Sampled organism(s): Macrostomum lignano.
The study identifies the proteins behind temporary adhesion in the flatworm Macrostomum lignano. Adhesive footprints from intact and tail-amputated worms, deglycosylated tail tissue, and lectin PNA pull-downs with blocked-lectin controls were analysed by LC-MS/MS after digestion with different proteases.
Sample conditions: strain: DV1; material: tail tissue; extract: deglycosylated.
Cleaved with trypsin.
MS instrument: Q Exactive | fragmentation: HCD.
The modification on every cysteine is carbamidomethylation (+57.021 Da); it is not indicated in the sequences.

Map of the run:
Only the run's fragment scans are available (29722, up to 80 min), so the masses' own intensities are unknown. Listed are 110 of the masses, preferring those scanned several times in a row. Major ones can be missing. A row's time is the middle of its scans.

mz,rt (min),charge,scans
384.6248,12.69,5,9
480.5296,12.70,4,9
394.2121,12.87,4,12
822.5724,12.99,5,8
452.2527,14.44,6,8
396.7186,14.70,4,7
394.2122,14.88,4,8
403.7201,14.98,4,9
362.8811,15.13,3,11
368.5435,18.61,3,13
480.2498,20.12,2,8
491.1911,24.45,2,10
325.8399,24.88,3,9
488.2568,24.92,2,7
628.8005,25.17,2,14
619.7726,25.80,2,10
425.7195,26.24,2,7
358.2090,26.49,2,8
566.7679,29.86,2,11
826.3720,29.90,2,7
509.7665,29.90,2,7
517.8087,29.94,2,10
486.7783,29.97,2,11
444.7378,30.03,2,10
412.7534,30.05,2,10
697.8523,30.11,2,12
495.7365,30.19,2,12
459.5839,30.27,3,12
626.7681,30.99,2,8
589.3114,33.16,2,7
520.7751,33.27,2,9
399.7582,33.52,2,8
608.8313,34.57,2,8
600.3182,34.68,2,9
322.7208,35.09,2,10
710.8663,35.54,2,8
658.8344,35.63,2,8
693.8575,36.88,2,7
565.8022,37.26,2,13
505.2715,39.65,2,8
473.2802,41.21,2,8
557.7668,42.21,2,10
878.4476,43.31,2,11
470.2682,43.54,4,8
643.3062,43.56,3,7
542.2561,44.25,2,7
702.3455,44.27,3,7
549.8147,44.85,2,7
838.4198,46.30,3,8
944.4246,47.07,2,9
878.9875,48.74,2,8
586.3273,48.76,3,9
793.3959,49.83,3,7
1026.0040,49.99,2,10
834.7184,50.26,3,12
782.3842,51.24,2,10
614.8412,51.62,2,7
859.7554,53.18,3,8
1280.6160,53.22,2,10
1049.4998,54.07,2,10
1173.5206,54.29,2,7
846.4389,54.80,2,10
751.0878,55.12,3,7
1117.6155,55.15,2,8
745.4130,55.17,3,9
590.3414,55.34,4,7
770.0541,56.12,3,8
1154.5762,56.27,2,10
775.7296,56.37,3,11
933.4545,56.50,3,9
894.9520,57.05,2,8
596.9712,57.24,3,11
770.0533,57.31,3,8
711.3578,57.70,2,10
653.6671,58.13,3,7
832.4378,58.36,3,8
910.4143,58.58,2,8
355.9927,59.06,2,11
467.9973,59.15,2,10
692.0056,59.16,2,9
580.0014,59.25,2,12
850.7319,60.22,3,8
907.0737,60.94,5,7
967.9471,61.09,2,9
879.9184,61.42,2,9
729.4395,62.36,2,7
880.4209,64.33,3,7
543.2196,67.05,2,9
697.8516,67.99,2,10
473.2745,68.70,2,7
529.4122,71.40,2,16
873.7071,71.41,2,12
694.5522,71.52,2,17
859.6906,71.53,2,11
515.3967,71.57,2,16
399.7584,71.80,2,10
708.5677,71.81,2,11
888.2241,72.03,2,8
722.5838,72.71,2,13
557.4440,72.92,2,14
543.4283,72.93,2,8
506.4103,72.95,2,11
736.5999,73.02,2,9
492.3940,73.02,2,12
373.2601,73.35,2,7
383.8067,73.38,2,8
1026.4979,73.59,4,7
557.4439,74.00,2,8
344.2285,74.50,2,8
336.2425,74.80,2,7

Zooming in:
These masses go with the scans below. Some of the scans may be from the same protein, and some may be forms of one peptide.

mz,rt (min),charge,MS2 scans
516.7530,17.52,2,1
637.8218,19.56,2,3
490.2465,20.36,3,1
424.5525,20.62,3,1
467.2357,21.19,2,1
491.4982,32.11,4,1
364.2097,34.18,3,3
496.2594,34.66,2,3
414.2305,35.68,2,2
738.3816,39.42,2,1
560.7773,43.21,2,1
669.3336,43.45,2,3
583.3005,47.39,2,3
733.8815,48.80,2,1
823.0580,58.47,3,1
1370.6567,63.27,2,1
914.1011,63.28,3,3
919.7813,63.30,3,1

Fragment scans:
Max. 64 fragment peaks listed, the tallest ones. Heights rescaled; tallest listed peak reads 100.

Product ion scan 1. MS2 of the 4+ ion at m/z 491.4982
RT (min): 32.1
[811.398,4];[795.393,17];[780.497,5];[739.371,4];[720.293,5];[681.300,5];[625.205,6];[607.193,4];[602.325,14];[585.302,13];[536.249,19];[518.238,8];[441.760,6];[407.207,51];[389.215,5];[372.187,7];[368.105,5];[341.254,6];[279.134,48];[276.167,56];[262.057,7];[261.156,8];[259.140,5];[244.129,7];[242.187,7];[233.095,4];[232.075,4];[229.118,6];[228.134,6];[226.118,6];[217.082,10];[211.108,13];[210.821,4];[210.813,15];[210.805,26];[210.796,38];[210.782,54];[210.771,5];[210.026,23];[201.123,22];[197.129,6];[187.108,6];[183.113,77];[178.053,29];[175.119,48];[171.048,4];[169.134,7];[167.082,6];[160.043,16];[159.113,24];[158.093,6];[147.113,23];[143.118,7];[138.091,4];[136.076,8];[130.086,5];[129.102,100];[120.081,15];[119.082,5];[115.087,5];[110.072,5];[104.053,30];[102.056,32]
Peak annotations: nothing assigned
Ranked matches: no reliable match

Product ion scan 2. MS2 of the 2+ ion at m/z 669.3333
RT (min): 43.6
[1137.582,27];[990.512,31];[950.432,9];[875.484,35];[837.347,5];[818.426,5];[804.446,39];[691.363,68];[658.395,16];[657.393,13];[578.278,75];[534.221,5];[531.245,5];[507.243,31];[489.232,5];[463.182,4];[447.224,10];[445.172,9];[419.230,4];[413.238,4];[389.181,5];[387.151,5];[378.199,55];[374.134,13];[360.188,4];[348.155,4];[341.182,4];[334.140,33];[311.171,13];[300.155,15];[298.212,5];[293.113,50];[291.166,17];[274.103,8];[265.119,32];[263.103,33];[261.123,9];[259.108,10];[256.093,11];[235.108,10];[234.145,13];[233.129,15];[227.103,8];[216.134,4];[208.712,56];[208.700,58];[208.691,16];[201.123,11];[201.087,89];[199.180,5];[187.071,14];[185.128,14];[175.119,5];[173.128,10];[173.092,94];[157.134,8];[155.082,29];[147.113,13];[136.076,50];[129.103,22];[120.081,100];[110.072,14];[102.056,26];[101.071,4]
Peak annotations: y1 (147.113); y2 (234.145); y3 (291.166); y4 (378.199); y5 (507.243); y6 (578.278); y7 (691.363); y8 (804.446); y9 (875.484); y10 (990.512); y11 (1137.582); b2 (201.087); b3 (348.155); b4 (463.182); b5 (534.221); y1-H2O (129.103); y2-H2O (216.134); y4-H2O (360.188); y5-H2O (489.232); b4-H2O (445.172); a2 (173.092); AL-CO internal (157.134); AL internal (185.128); DA internal (187.071); FD-CO internal (235.108); ESG-H2O internal (256.093); FD internal (263.103); ESG internal (274.103); ALL internal (298.212); DAL internal (300.155); FDA internal (334.140); DALL internal (413.238); FDAL internal (447.224); immonium E (102.056); immonium F (120.081)
Ranked matches:
1. AEFDALLAESGSK	99%
Protein: Thioredoxin (BOX15_Mlig015572g1, A0A267H3K2)

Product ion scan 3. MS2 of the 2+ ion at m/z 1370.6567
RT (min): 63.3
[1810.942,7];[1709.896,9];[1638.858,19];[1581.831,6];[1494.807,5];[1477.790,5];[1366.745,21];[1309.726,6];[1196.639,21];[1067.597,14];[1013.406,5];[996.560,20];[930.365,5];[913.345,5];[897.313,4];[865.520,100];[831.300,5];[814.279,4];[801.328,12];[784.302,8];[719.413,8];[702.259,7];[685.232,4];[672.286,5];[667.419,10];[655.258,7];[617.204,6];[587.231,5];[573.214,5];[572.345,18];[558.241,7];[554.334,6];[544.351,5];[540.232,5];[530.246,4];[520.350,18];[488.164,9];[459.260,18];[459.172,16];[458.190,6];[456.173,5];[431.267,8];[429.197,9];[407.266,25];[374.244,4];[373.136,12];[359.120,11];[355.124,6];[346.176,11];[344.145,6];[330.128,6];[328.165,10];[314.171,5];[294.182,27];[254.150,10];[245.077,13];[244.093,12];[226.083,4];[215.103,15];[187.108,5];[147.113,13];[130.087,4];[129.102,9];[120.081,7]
Peak annotations: y1 (147.113); y2 (294.182); y3 (407.266); y4 (520.350); y5 (667.419); y7 (865.520); y8 (996.560); y9 (1067.597); y10 (1196.639); y11 (1309.726); y12 (1366.745); y13 (1494.807); y14 (1581.831); y15 (1638.858); y16 (1709.896); y17 (1810.942); b2 (215.103); b3 (314.171); b4 (429.197); b5 (558.241); b6 (672.286); b7 (801.328); b8 (930.365); y1-H2O (129.102); y1-NH3 (130.087); y13-NH3 (1477.790); b5-H2O (540.232); b6-NH3 (655.258); b7-NH3 (784.302); b8-NH3 (913.345); b9-H2O (1013.406); a2 (187.108); a5 (530.246); EN-H2O internal (226.083); EN internal (244.093); DE internal (245.077); PTF-H2O internal (328.165); DVD internal (330.128); VDE internal (344.145); PTF internal (346.176); ENE-H2O internal (355.124); DEN internal (359.120); ENE internal (373.136); FLL internal (374.244); VDEN internal (458.190); DVDE internal (459.172); PTFL internal (459.260); DENE internal (488.164); PTFLL internal (572.345); PTFLLF internal (719.413); immonium F (120.081)
Ranked matches:
1. VDVDENEETAGSQGIEAMPTFLLFK	99%
Protein: Thioredoxin (BOX15_Mlig015572g1, A0A267H3K2)

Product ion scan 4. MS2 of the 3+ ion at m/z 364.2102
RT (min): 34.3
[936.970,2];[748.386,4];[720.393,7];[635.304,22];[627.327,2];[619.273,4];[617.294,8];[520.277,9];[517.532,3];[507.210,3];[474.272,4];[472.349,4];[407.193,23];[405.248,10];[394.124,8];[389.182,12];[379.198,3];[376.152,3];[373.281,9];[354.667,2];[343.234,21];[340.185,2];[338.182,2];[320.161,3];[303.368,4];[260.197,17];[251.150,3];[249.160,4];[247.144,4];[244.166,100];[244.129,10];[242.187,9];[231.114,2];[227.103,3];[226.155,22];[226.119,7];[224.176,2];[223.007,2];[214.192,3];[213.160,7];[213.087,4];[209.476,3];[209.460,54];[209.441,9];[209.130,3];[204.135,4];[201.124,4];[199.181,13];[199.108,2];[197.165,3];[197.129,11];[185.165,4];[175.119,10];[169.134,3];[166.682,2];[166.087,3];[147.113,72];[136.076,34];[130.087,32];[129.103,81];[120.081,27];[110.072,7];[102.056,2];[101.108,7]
Peak annotations: y1 (147.113); y2 (260.197); y3 (373.281); y4 (472.349); b2 (244.129); b3 (407.193); b5 (619.273); y1-H2O (129.103); y1-NH3 (130.087); y2-H2O (242.187); b2-H2O (226.119); b2-NH3 (227.103); b3-H2O (389.182); a3 (379.198); YPD internal (376.152); immonium K (101.108); immonium Y (136.076)
Ranked matches:
1. DKYPDVLIK	95%
Protein: K Homology domain-containing protein (BOX15_Mlig028018g2, A0A267FWT4)

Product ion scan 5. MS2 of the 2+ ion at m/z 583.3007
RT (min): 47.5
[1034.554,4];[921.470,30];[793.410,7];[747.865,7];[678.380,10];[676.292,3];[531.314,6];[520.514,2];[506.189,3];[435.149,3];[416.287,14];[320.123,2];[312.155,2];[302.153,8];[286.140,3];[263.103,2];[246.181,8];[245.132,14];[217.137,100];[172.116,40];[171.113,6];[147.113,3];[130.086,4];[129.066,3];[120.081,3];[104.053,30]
Peak annotations: y1 (147.113); y2 (246.181); y4 (416.287); y5 (531.314); y6 (678.380); y7 (793.410); y9 (921.470); y10 (1034.554); b2 (245.132); b3 (302.153); y1-NH3 (130.086); a2 (217.137); GA internal (129.066); LG internal (171.113); DF internal (263.103); DGL internal (286.140); FDG internal (320.123); DFDG internal (435.149); immonium M (104.053); immonium F (120.081)
Ranked matches:
1. MLGADFDGLVK	99%
Protein: Thioredoxin (BOX15_Mlig015572g1, A0A267H3K2)

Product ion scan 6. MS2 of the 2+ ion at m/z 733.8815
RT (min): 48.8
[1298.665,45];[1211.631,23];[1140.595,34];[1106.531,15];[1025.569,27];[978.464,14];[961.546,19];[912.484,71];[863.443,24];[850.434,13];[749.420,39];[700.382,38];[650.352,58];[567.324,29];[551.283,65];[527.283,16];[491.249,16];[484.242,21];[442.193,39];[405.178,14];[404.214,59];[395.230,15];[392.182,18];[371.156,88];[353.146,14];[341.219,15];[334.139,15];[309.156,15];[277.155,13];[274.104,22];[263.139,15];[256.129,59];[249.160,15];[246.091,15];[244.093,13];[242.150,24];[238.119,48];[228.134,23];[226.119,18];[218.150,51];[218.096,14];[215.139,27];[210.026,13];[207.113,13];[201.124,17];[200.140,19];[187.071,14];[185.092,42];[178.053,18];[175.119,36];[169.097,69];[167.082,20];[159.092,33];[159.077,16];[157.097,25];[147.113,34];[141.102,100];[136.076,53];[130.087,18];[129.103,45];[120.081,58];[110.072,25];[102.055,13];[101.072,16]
Peak annotations: y1 (147.113); y2 (218.150); y4 (404.214); y5 (551.283); y6 (650.352); y7 (749.420); y8 (912.484); y9 (1025.569); y10 (1140.595); y11 (1211.631); y12 (1298.665); b2 (169.097); b3 (256.129); b5 (442.193); y1-H2O (129.103); y1-NH3 (130.087); y2-H2O (200.140); y2-NH3 (201.124); b3-H2O (238.119); b4-H2O (309.156); a2 (141.102); a3 (228.134); PS-CO internal (157.097); SA internal (159.077); PS-H2O internal (167.082); PS internal (185.092); AD internal (187.071); IY-CO internal (249.160); YV internal (263.139); SAD internal (274.104); IY internal (277.155); FGE internal (334.139); PSAD internal (371.156); DIY internal (392.182); FGEA internal (405.178); PSADI internal (484.242); DIYV internal (491.249); immonium E (102.055); immonium F (120.081); immonium Y (136.076)
Ranked matches:
1. APSADIYVVFGEAK	99%
Protein: NAC-A/B domain-containing protein (A0A1I8H889)

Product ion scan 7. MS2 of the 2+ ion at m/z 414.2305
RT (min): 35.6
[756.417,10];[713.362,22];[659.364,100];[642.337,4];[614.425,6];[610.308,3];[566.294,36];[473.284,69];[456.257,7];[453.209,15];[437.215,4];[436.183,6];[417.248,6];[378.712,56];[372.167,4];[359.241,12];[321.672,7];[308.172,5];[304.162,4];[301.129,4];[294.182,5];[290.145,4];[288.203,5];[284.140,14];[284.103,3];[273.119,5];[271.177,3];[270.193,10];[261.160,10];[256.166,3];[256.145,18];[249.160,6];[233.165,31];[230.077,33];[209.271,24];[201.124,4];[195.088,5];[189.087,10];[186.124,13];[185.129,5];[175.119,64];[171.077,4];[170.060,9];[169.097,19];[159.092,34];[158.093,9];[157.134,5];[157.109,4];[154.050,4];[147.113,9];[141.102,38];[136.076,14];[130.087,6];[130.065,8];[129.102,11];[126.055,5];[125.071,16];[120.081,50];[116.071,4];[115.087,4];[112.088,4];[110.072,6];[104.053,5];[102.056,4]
Peak annotations: y1 (175.119); y2 (288.203); y3 (359.241); y4 (473.284); y5 (659.364); y6 (756.417); y6 2+ (378.712); b2 (169.097); y1-H2O (157.109); y1-NH3 (158.093); y2-H2O (270.193); y2-NH3 (271.177); y4-NH3 (456.257); y5-NH3 (642.337); y5-NH3 2+ (321.672); a2 (141.102); AL-CO internal (157.134); AL internal (185.129); PW-CO internal (256.145); PW internal (284.140); WN internal (301.129); WNA internal (372.167); immonium R-NH3 (112.088); immonium W (159.092)
Ranked matches:
1. APWNALR	99%
Protein: Cytochrome b-c1 complex subunit 8 (A0A1I8IQG7)

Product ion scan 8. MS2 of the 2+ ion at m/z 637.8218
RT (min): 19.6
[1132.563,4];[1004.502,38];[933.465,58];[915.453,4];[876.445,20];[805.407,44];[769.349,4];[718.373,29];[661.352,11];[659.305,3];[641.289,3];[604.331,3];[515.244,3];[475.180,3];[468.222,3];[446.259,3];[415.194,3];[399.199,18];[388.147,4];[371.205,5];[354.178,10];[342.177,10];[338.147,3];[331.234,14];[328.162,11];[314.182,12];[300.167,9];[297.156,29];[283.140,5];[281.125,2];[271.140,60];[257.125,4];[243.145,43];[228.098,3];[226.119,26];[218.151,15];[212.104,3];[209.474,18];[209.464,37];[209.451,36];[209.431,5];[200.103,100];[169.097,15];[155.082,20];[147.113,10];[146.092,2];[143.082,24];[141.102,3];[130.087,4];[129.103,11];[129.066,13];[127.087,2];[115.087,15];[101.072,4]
Peak annotations: y1 (147.113); y2 (218.151); y3 (331.234); y4 (446.259); y6 (604.331); y7 (661.352); y8 (718.373); y9 (805.407); y10 (876.445); y11 (933.465); y12 (1004.502); y14 (1132.563); b2 (143.082); b3 (200.103); b4 (271.140); b5 (342.177); b6 (399.199); y1-H2O (129.103); y1-NH3 (130.087); y11-H2O (915.453); a2 (115.087); a4 (243.145); a5 (314.182); a6 (371.205); AG-CO internal (101.072); AG internal (129.066); GAAG internal (257.125)
Ranked matches:
1. AAGAAGASGGGTDLAK	99%
Protein: NAC-A/B domain-containing protein (A0A1I8H889)

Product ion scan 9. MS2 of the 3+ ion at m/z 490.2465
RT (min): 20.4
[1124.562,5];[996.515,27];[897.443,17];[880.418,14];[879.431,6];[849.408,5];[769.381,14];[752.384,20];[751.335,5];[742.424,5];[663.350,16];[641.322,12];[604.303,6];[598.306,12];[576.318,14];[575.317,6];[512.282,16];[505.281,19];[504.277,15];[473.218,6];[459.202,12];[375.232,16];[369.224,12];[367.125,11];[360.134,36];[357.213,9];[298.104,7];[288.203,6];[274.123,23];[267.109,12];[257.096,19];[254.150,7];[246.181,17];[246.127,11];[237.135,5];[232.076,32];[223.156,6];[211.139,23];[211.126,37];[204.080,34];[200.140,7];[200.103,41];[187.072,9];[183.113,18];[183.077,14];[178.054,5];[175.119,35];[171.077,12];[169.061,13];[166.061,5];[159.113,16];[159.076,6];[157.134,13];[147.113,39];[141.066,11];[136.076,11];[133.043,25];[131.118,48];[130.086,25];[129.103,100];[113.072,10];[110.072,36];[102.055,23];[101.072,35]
Peak annotations: y1 (147.113); y2 (246.181); y4 (512.282); y5 (641.322); y6 (769.381); y7 (897.443); y8 (996.515); y9 (1124.562); y10 2+ (598.306); b2 (274.123); b4 (473.218); y1-H2O (129.103); y1-NH3 (130.086); y3-H2O (357.213); y7-H2O (879.431); y7-NH3 (880.418); a2 (246.127); CAQ internal (360.134); CAQV internal (459.202); immonium Q (101.072); immonium E (102.055); immonium H (110.072); immonium C(cam) (133.043)
Ranked matches:
1. ICAQVQQEHEVK	99%
Protein: K Homology domain-containing protein (BOX15_Mlig028018g2, A0A267FWT4)

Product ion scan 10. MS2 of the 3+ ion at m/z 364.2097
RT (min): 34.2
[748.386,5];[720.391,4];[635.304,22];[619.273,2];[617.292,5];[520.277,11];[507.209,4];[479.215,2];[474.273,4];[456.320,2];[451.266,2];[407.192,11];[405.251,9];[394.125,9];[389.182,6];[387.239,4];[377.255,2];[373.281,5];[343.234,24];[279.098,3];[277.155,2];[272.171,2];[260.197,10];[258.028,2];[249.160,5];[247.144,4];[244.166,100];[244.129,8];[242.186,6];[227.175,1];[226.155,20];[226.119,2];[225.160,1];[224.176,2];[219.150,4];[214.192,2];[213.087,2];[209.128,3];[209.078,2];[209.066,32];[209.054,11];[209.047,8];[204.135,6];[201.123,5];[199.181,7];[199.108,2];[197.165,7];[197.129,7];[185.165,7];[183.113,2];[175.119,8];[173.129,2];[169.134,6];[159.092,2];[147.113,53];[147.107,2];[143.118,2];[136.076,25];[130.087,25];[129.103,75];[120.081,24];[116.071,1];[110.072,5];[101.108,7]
The same precursor as scan 4 and at about the same time. Recurring here: scan 4's b2, b3, b5, y1, y2 and y3.
Peak annotations: y1 (147.113); y2 (260.197); y3 (373.281); b2 (244.129); b3 (407.192); b5 (619.273); y1-H2O (129.103); y1-NH3 (130.087); y2-H2O (242.186); b2-H2O (226.119); b3-H2O (389.182); immonium K (101.108); immonium Y (136.076)
Ranked matches:
1. DKYPDVLIK	90%
Protein: K Homology domain-containing protein (BOX15_Mlig028018g2, A0A267FWT4)

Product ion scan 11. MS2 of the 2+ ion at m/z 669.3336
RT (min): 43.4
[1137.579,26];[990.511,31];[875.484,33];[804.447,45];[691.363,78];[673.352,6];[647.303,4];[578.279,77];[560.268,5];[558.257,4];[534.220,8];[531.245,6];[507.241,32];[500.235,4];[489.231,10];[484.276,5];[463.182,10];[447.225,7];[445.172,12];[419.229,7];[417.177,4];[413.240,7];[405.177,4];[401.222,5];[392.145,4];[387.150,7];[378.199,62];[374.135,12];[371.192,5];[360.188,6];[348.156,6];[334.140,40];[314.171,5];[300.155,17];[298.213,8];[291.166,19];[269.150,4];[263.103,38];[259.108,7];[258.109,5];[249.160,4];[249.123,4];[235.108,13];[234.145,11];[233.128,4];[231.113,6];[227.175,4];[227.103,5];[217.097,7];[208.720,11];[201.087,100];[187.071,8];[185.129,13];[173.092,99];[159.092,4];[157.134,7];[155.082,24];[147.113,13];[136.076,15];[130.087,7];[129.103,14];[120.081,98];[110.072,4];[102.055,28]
Same precursor as scan 2 and at about the same time. The peaks in common include scan 2's y4, y5, y6, y7, y8, y9, y10 and y11.
Peak annotations: y1 (147.113); y2 (234.145); y3 (291.166); y4 (378.199); y5 (507.241); y6 (578.279); y7 (691.363); y8 (804.447); y9 (875.484); y10 (990.511); y11 (1137.579); b2 (201.087); b3 (348.156); b4 (463.182); b5 (534.220); b6 (647.303); y1-H2O (129.103); y1-NH3 (130.087); y4-H2O (360.188); y5-H2O (489.231); y6-H2O (560.268); y7-H2O (673.352); b4-H2O (445.172); a2 (173.092); AL-CO internal (157.134); AL internal (185.129); DA internal (187.071); LL internal (227.175); FD-CO internal (235.108); FD internal (263.103); ALL internal (298.213); DAL internal (300.155); LAE internal (314.171); FDA internal (334.140); EFD-H2O internal (374.135); EFD internal (392.145); DALL internal (413.240); FDAL internal (447.225); immonium E (102.055); immonium F (120.081)
Ranked matches:
1. AEFDALLAESGSK	99%
Protein: Thioredoxin (BOX15_Mlig015572g1, A0A267H3K2)

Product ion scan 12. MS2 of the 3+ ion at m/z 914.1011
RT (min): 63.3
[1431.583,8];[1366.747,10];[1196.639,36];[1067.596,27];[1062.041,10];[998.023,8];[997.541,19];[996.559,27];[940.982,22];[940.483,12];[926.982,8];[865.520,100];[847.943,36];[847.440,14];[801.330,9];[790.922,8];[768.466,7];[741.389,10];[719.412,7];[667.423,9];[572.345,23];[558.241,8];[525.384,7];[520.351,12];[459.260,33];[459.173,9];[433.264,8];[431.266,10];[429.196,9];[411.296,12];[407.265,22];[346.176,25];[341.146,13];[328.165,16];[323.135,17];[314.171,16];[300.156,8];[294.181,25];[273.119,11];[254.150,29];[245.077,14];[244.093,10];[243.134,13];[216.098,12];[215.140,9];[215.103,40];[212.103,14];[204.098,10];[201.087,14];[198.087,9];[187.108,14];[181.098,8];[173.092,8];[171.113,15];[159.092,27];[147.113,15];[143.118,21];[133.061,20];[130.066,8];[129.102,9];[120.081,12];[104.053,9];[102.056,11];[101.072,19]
The same neutral mass as scan 3, in a different charge state and at about the same time. The peaks in common include that scan's y3, y4, y5, y7, y8, y9, y10 and y12.
Peak annotations: y1 (147.113); y2 (294.181); y3 (407.265); y4 (520.351); y5 (667.423); y6 (768.466); y7 (865.520); y7 2+ (433.264); y8 (996.559); y9 (1067.596); y10 (1196.639); y12 (1366.747); b2 (215.103); b3 (314.171); b4 (429.196); b5 (558.241); b7 (801.330); b14 (1431.583); y1-H2O (129.102); a2 (187.108); GI-CO internal (143.118); GI internal (171.113); TA internal (173.092); SQ-H2O internal (198.087); EA internal (201.087); IE-CO internal (215.140); SQ internal (216.098); IE internal (243.134); EN internal (244.093); DE internal (245.077); GSQ internal (273.119); GIE internal (300.156); PTF-H2O internal (328.165); PTF internal (346.176); DVDE internal (459.173); PTFL internal (459.260); PTFLL internal (572.345); PTFLLF internal (719.412); immonium Q (101.072); immonium E (102.056); immonium M (104.053); immonium F (120.081)
Ranked matches:
1. VDVDENEETAGSQGIEAMPTFLLFK	90%
Protein: Thioredoxin (BOX15_Mlig015572g1, A0A267H3K2)

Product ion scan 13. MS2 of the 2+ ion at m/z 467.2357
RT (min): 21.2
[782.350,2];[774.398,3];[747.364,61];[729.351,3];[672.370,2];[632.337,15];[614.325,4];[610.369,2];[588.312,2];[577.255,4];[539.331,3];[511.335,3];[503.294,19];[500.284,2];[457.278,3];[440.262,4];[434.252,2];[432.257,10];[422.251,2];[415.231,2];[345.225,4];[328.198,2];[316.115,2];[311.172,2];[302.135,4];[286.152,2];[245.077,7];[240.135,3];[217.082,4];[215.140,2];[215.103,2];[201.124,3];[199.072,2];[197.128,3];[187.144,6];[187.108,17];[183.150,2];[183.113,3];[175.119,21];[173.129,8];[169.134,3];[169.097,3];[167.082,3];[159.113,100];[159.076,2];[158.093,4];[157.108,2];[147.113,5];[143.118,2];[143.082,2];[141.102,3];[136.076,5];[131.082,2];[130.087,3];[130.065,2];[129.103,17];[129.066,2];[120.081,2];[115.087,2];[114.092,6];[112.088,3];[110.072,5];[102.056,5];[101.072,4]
Peak annotations: y1 (175.119); y3 (345.225); y4 (432.257); y5 (503.294); y6 (632.337); y7 (747.364); b2 (187.108); b3 (302.135); y1-H2O (157.108); y1-NH3 (158.093); y3-NH3 (328.198); y4-NH3 (415.231); y6-H2O (614.325); y7-H2O (729.351); b2-H2O (169.097); a2 (159.113); AS-CO internal (131.082); AS internal (159.076); VD internal (215.103); DE-CO internal (217.082); DE internal (245.077); DEA internal (316.115); immonium E (102.056); immonium R-NH3 (112.088)
Ranked matches:
1. SVDEASGIR	95%
Protein: NifU_N domain-containing protein (A0A1I8F5C3)

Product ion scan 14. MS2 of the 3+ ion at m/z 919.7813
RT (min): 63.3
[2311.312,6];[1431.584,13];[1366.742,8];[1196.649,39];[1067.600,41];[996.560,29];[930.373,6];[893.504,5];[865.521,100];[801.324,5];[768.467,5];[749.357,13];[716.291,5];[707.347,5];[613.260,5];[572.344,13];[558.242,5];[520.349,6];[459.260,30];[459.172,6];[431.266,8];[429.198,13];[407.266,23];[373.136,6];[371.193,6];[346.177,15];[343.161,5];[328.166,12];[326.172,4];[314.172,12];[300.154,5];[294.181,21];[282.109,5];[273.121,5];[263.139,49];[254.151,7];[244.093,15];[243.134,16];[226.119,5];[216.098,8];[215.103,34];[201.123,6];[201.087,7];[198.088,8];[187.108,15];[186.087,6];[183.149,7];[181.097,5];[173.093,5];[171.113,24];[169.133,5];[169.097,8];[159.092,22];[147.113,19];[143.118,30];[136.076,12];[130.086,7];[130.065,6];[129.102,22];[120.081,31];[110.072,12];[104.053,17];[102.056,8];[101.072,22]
Peak annotations: y1 (147.113); y2 (294.181); y3 (407.266); y4 (520.349); y6 (768.467); y7 (865.521); b2 (215.103); b3 (314.172); b4 (429.198); b5 (558.242); b7 (801.324); b8 (930.373); b14 (1431.584); y1-H2O (129.102); y1-NH3 (130.086); a2 (187.108); AGS-H2O internal (198.088); AGS internal (216.098); GSQ internal (273.121); GIE internal (300.154); PTF-H2O internal (328.166); PTF internal (346.177); GIEA internal (371.193); ENE internal (373.136); DVDE internal (459.172); PTFL internal (459.260); PTFLL internal (572.344); immonium Q (101.072); immonium E (102.056); immonium M (104.053); immonium F (120.081)
Ranked matches:
1. VDVDENEETAGSQGIEAM(+15.99)PTFLLFK selected as M+1	90%
Protein: Thioredoxin (BOX15_Mlig015572g1, A0A267H3K2)

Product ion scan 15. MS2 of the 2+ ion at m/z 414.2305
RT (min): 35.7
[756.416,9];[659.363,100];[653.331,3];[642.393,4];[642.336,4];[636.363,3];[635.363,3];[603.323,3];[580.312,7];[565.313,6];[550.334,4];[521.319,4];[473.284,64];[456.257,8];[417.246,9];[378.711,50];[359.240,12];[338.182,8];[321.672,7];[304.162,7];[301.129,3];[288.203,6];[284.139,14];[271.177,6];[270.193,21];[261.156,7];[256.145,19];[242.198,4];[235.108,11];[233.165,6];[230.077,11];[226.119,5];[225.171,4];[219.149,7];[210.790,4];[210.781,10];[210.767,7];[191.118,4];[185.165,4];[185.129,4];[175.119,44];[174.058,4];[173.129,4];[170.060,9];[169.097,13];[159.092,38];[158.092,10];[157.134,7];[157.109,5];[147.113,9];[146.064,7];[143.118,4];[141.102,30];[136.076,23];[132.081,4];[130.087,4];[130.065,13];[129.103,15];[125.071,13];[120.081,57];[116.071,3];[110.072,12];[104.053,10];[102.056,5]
Same precursor as scan 7 and at about the same time. Recurring here: that scan's b2, y1, y2, y3, y4, y5, y6 and y6 2+.
Peak annotations: y1 (175.119); y2 (288.203); y3 (359.240); y4 (473.284); y5 (659.363); y6 (756.416); y6 2+ (378.711); b2 (169.097); y1-H2O (157.109); y1-NH3 (158.092); y2-H2O (270.193); y2-NH3 (271.177); y4-NH3 (456.257); y5-NH3 (642.336); y5-NH3 2+ (321.672); a2 (141.102); AL-CO internal (157.134); AL internal (185.129); PW-CO internal (256.145); PW internal (284.139); WN internal (301.129); immonium W (159.092)
Ranked matches:
1. APWNALR	99%
Protein: Cytochrome b-c1 complex subunit 8 (A0A1I8IQG7)

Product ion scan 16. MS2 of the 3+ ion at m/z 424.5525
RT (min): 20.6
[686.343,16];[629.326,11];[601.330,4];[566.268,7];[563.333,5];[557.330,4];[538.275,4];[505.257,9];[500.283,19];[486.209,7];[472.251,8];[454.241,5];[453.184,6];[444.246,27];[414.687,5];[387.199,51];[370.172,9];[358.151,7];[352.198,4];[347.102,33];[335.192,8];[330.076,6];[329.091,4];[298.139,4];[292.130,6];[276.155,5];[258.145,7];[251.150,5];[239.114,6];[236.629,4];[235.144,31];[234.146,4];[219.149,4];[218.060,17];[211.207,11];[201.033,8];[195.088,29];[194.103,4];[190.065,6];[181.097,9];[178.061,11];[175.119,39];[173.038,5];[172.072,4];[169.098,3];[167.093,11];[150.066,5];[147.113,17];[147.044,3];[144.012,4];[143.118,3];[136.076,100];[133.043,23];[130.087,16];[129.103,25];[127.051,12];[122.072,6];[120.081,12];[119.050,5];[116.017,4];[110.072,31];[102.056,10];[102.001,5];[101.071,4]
Peak annotations: y1 (147.113); y2 (276.155); y4 (444.246); y5 (557.330); y10 2+ (505.257); y1-H2O (129.103); y1-NH3 (130.087); y2-H2O (258.145); a2 (235.144); PAE internal (298.139); immonium E (102.056); immonium H (110.072); immonium Y (136.076)
Ranked matches:
1. YVGNSGHIPAEK	90%
Protein: Serine/threonine-protein phosphatase PGAM5, mitochondrial (A0A1I8IG97)

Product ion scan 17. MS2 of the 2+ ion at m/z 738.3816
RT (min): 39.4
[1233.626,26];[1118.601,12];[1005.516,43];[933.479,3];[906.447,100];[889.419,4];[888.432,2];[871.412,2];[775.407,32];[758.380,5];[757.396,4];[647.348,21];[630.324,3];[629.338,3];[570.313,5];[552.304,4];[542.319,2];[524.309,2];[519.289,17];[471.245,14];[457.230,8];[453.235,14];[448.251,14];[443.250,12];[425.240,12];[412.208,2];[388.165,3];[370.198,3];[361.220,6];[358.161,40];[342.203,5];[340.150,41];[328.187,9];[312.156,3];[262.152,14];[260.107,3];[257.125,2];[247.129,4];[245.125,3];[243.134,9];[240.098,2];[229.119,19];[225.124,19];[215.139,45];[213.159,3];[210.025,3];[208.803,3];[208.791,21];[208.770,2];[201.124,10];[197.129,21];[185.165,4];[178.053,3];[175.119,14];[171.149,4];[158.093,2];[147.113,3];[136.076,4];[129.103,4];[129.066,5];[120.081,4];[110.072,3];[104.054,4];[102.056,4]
Peak annotations: y1 (175.119); y2 (262.152); y3 (361.220); y4 (448.251); y5 (519.289); y6 (647.348); y7 (775.407); y8 (906.447); y9 (1005.516); y10 (1118.601); y11 (1233.626); b2 (243.134); b3 (358.161); b4 (471.245); b5 (570.313); y1-NH3 (158.093); y2-NH3 (245.125); y6-H2O (629.338); y6-NH3 (630.324); y7-H2O (757.396); y7-NH3 (758.380); y8-H2O (888.432); y8-NH3 (889.419); b2-H2O (225.124); b3-H2O (340.150); b4-H2O (453.235); b5-H2O (552.304); a1 (102.056); a2 (215.139); a4 (443.250); a5 (542.319); LV-CO internal (185.165); ID-CO internal (201.124); LV internal (213.159); ID internal (229.119); QQ internal (257.125); MQ internal (260.107); DLV internal (328.187); IDL internal (342.203); MQQ internal (388.165); immonium M (104.054)
Ranked matches:
1. EIDLVMQQASVSR	99%
Protein: NAC-A/B domain-containing protein (A0A1I8H889)

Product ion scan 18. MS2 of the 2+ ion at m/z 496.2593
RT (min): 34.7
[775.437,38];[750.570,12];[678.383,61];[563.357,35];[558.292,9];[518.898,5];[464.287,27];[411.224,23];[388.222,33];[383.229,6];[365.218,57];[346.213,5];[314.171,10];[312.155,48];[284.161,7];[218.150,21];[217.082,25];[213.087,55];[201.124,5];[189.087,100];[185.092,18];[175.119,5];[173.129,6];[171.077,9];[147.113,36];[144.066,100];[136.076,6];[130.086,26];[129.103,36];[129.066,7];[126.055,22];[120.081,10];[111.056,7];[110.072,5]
Peak annotations: y1 (147.113); y2 (218.150); y3 (365.218); y4 (464.287); y5 (563.357); y6 (678.383); y7 (775.437); y7 2+ (388.222); b2 (217.082); y1-H2O (129.103); y1-NH3 (130.086); y2-NH3 (201.124); a2 (189.087); PD-CO internal (185.092); PD internal (213.087); PDV internal (312.155); DVV internal (314.171); VVF internal (346.213); PDVV internal (411.224); PDVVF internal (558.292); immonium F (120.081)
Ranked matches:
1. DTPDVVFAK	99%
Protein: Thioredoxin (BOX15_Mlig015572g1, A0A267H3K2)

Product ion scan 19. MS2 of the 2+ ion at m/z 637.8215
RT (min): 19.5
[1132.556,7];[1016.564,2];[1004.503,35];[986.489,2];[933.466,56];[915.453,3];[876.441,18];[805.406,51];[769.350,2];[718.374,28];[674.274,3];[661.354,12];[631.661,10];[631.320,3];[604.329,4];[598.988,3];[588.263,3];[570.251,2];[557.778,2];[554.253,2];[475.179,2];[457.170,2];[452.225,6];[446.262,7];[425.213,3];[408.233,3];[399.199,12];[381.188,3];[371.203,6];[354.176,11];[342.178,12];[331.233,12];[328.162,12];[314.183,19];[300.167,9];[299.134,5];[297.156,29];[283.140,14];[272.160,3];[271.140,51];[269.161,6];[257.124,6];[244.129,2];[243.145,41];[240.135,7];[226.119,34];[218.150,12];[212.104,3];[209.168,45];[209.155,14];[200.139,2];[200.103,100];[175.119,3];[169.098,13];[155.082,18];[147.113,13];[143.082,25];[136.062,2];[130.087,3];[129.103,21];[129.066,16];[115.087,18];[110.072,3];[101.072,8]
Same precursor as scan 8 and at about the same time. Shared peaks include that scan's y6, y7, y8, y9, y10, y11, y12 and y14.
Peak annotations: y1 (147.113); y2 (218.150); y3 (331.233); y4 (446.262); y6 (604.329); y7 (661.354); y8 (718.374); y9 (805.406); y10 (876.441); y11 (933.466); y12 (1004.503); y14 (1132.556); b2 (143.082); b3 (200.103); b4 (271.140); b5 (342.178); b6 (399.199); y1-H2O (129.103); y1-NH3 (130.087); y2-H2O (200.139); y11-H2O (915.453); y12-H2O (986.489); y14-H2O 2+ (557.778); b6-H2O (381.188); b7-H2O (452.225); a2 (115.087); a4 (243.145); a5 (314.183); a6 (371.203); AG-CO internal (101.072); AG internal (129.066); GAAG internal (257.124)
Ranked matches:
1. AAGAAGASGGGTDLAK	99%
Protein: NAC-A/B domain-containing protein (A0A1I8H889)

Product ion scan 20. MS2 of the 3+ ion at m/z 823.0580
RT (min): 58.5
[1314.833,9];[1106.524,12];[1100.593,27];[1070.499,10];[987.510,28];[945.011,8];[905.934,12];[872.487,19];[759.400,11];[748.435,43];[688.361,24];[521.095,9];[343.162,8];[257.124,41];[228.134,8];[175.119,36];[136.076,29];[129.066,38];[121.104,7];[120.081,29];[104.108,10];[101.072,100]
Peak annotations: y1 (175.119); y6 (688.361); y7 (759.400); y8 (872.487); y9 (987.510); y10 (1100.593); y16 2+ (905.934); y19 2+ (1070.499); b2 (129.066); b3 (257.124); a2 (101.072)
Ranked matches:
1. GAQADVDNACDHLLDLAGEVIDR	90%
Protein: K Homology domain-containing protein (BOX15_Mlig028018g2, A0A267FWT4)

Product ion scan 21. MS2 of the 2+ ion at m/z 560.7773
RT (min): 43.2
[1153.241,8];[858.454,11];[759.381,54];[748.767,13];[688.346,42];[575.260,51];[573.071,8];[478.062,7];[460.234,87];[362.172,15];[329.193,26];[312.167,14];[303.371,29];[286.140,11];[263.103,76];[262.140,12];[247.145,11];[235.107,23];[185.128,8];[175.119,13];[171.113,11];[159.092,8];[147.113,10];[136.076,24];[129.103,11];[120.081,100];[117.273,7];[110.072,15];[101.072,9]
Peak annotations: y1 (175.119); y3 (329.193); y4 (460.234); y5 (575.260); y6 (688.346); y7 (759.381); y8 (858.454); b2 (263.103); b3 (362.172); y3-NH3 (312.167); a2 (235.107); VA internal (171.113); AI internal (185.128); DVA internal (286.140); immonium F (120.081)
Ranked matches:
1. FDVAIDMPGR	99%
Protein: K Homology domain-containing protein (BOX15_Mlig028018g2, A0A267FWT4)

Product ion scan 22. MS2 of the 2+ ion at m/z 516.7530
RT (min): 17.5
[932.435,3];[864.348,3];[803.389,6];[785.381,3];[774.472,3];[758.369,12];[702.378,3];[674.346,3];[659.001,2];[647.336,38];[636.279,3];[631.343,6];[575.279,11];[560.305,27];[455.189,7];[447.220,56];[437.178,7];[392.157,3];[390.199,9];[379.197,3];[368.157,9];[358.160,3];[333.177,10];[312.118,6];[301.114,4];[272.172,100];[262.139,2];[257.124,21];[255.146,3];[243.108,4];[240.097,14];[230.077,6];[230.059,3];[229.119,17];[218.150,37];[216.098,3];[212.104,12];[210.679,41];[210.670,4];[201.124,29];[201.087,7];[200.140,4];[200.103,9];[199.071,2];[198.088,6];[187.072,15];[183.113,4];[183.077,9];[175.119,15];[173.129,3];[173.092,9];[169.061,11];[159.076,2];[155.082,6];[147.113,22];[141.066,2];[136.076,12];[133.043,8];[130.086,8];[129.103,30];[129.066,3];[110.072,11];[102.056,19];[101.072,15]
Peak annotations: y1 (147.113); y2 (218.150); y3 (333.177); y4 (390.199); y5 (447.220); y6 (560.305); y7 (647.336); b2 (187.072); y1-H2O (129.103); y1-NH3 (130.086); y2-H2O (200.140); y2-NH3 (201.124); y8-NH3 (758.369); y8-H2O 2+ (379.197); b2-H2O (169.061); b3-H2O (240.097); b4-H2O (368.157); b5-H2O (455.189); a1 (102.056); a2 (159.076); GA internal (129.066); QS-H2O internal (198.088); AQ internal (200.103); QS internal (216.098); GGD internal (230.077); GAQ internal (257.124); GGDA internal (301.114); immonium Q (101.072)
Ranked matches:
1. EGAQSIGGDAK	99%
Protein: NAC-A/B domain-containing protein (A0A1I8H889)

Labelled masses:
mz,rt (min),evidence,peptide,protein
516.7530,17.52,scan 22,EGAQSIGGDAK,NAC-A/B domain-containing protein (A0A1I8H889)
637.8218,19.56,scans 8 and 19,AAGAAGASGGGTDLAK,NAC-A/B domain-containing protein (A0A1I8H889)
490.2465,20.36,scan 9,ICAQVQQEHEVK,K Homology domain-containing protein (A0A267FWT4)
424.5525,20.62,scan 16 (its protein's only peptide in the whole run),YVGNSGHIPAEK,"Serine/threonine-protein phosphatase PGAM5, mitochondrial (A0A1I8IG97) (rests on one peptide)"
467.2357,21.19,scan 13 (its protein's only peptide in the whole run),SVDEASGIR,NifU_N domain-containing protein (A0A1I8F5C3) (rests on one peptide)
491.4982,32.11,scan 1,unassigned,-
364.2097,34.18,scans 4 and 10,DKYPDVLIK,K Homology domain-containing protein (A0A267FWT4)
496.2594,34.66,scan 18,DTPDVVFAK,Thioredoxin (A0A267H3K2)
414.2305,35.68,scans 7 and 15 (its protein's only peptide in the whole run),APWNALR,Cytochrome b-c1 complex subunit 8 (A0A1I8IQG7) (rests on one peptide)
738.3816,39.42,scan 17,EIDLVMQQASVSR,NAC-A/B domain-containing protein (A0A1I8H889)
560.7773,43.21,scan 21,FDVAIDMPGR,K Homology domain-containing protein (A0A267FWT4)
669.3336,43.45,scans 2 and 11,AEFDALLAESGSK,Thioredoxin (A0A267H3K2)
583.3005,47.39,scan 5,MLGADFDGLVK,Thioredoxin (A0A267H3K2)
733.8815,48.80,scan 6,APSADIYVVFGEAK,NAC-A/B domain-containing protein (A0A1I8H889)
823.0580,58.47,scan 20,GAQADVDNACDHLLDLAGEVIDR,K Homology domain-containing protein (A0A267FWT4)
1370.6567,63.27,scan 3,VDVDENEETAGSQGIEAMPTFLLFK,Thioredoxin (A0A267H3K2)
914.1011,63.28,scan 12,VDVDENEETAGSQGIEAMPTFLLFK,Thioredoxin (A0A267H3K2)
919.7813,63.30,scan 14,VDVDENEETAGSQGIEAM(+15.99)PTFLLFK selected as M+1,Thioredoxin (A0A267H3K2)

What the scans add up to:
- Scans 2, 3, 5, 11, 12, 14 and 18: 4 peptides of Thioredoxin (BOX15_Mlig015572g1, A0A267H3K2). These scans cover residues 9-21, 48-81 and 89-99 of its 105 residues.
- Scans 4, 9, 10, 20 and 21: 4 peptides of K Homology domain-containing protein (BOX15_Mlig028018g2, A0A267FWT4). These scans cover residues 93-104, 530-538, 1162-1171 and 1185-1207 of its 1308 residues.
- Scans 6, 8, 17, 19 and 22: 4 peptides of NAC-A/B domain-containing protein (A0A1I8H889). These scans cover residues 195-208, 226-252 and 275-287 of its 310 residues.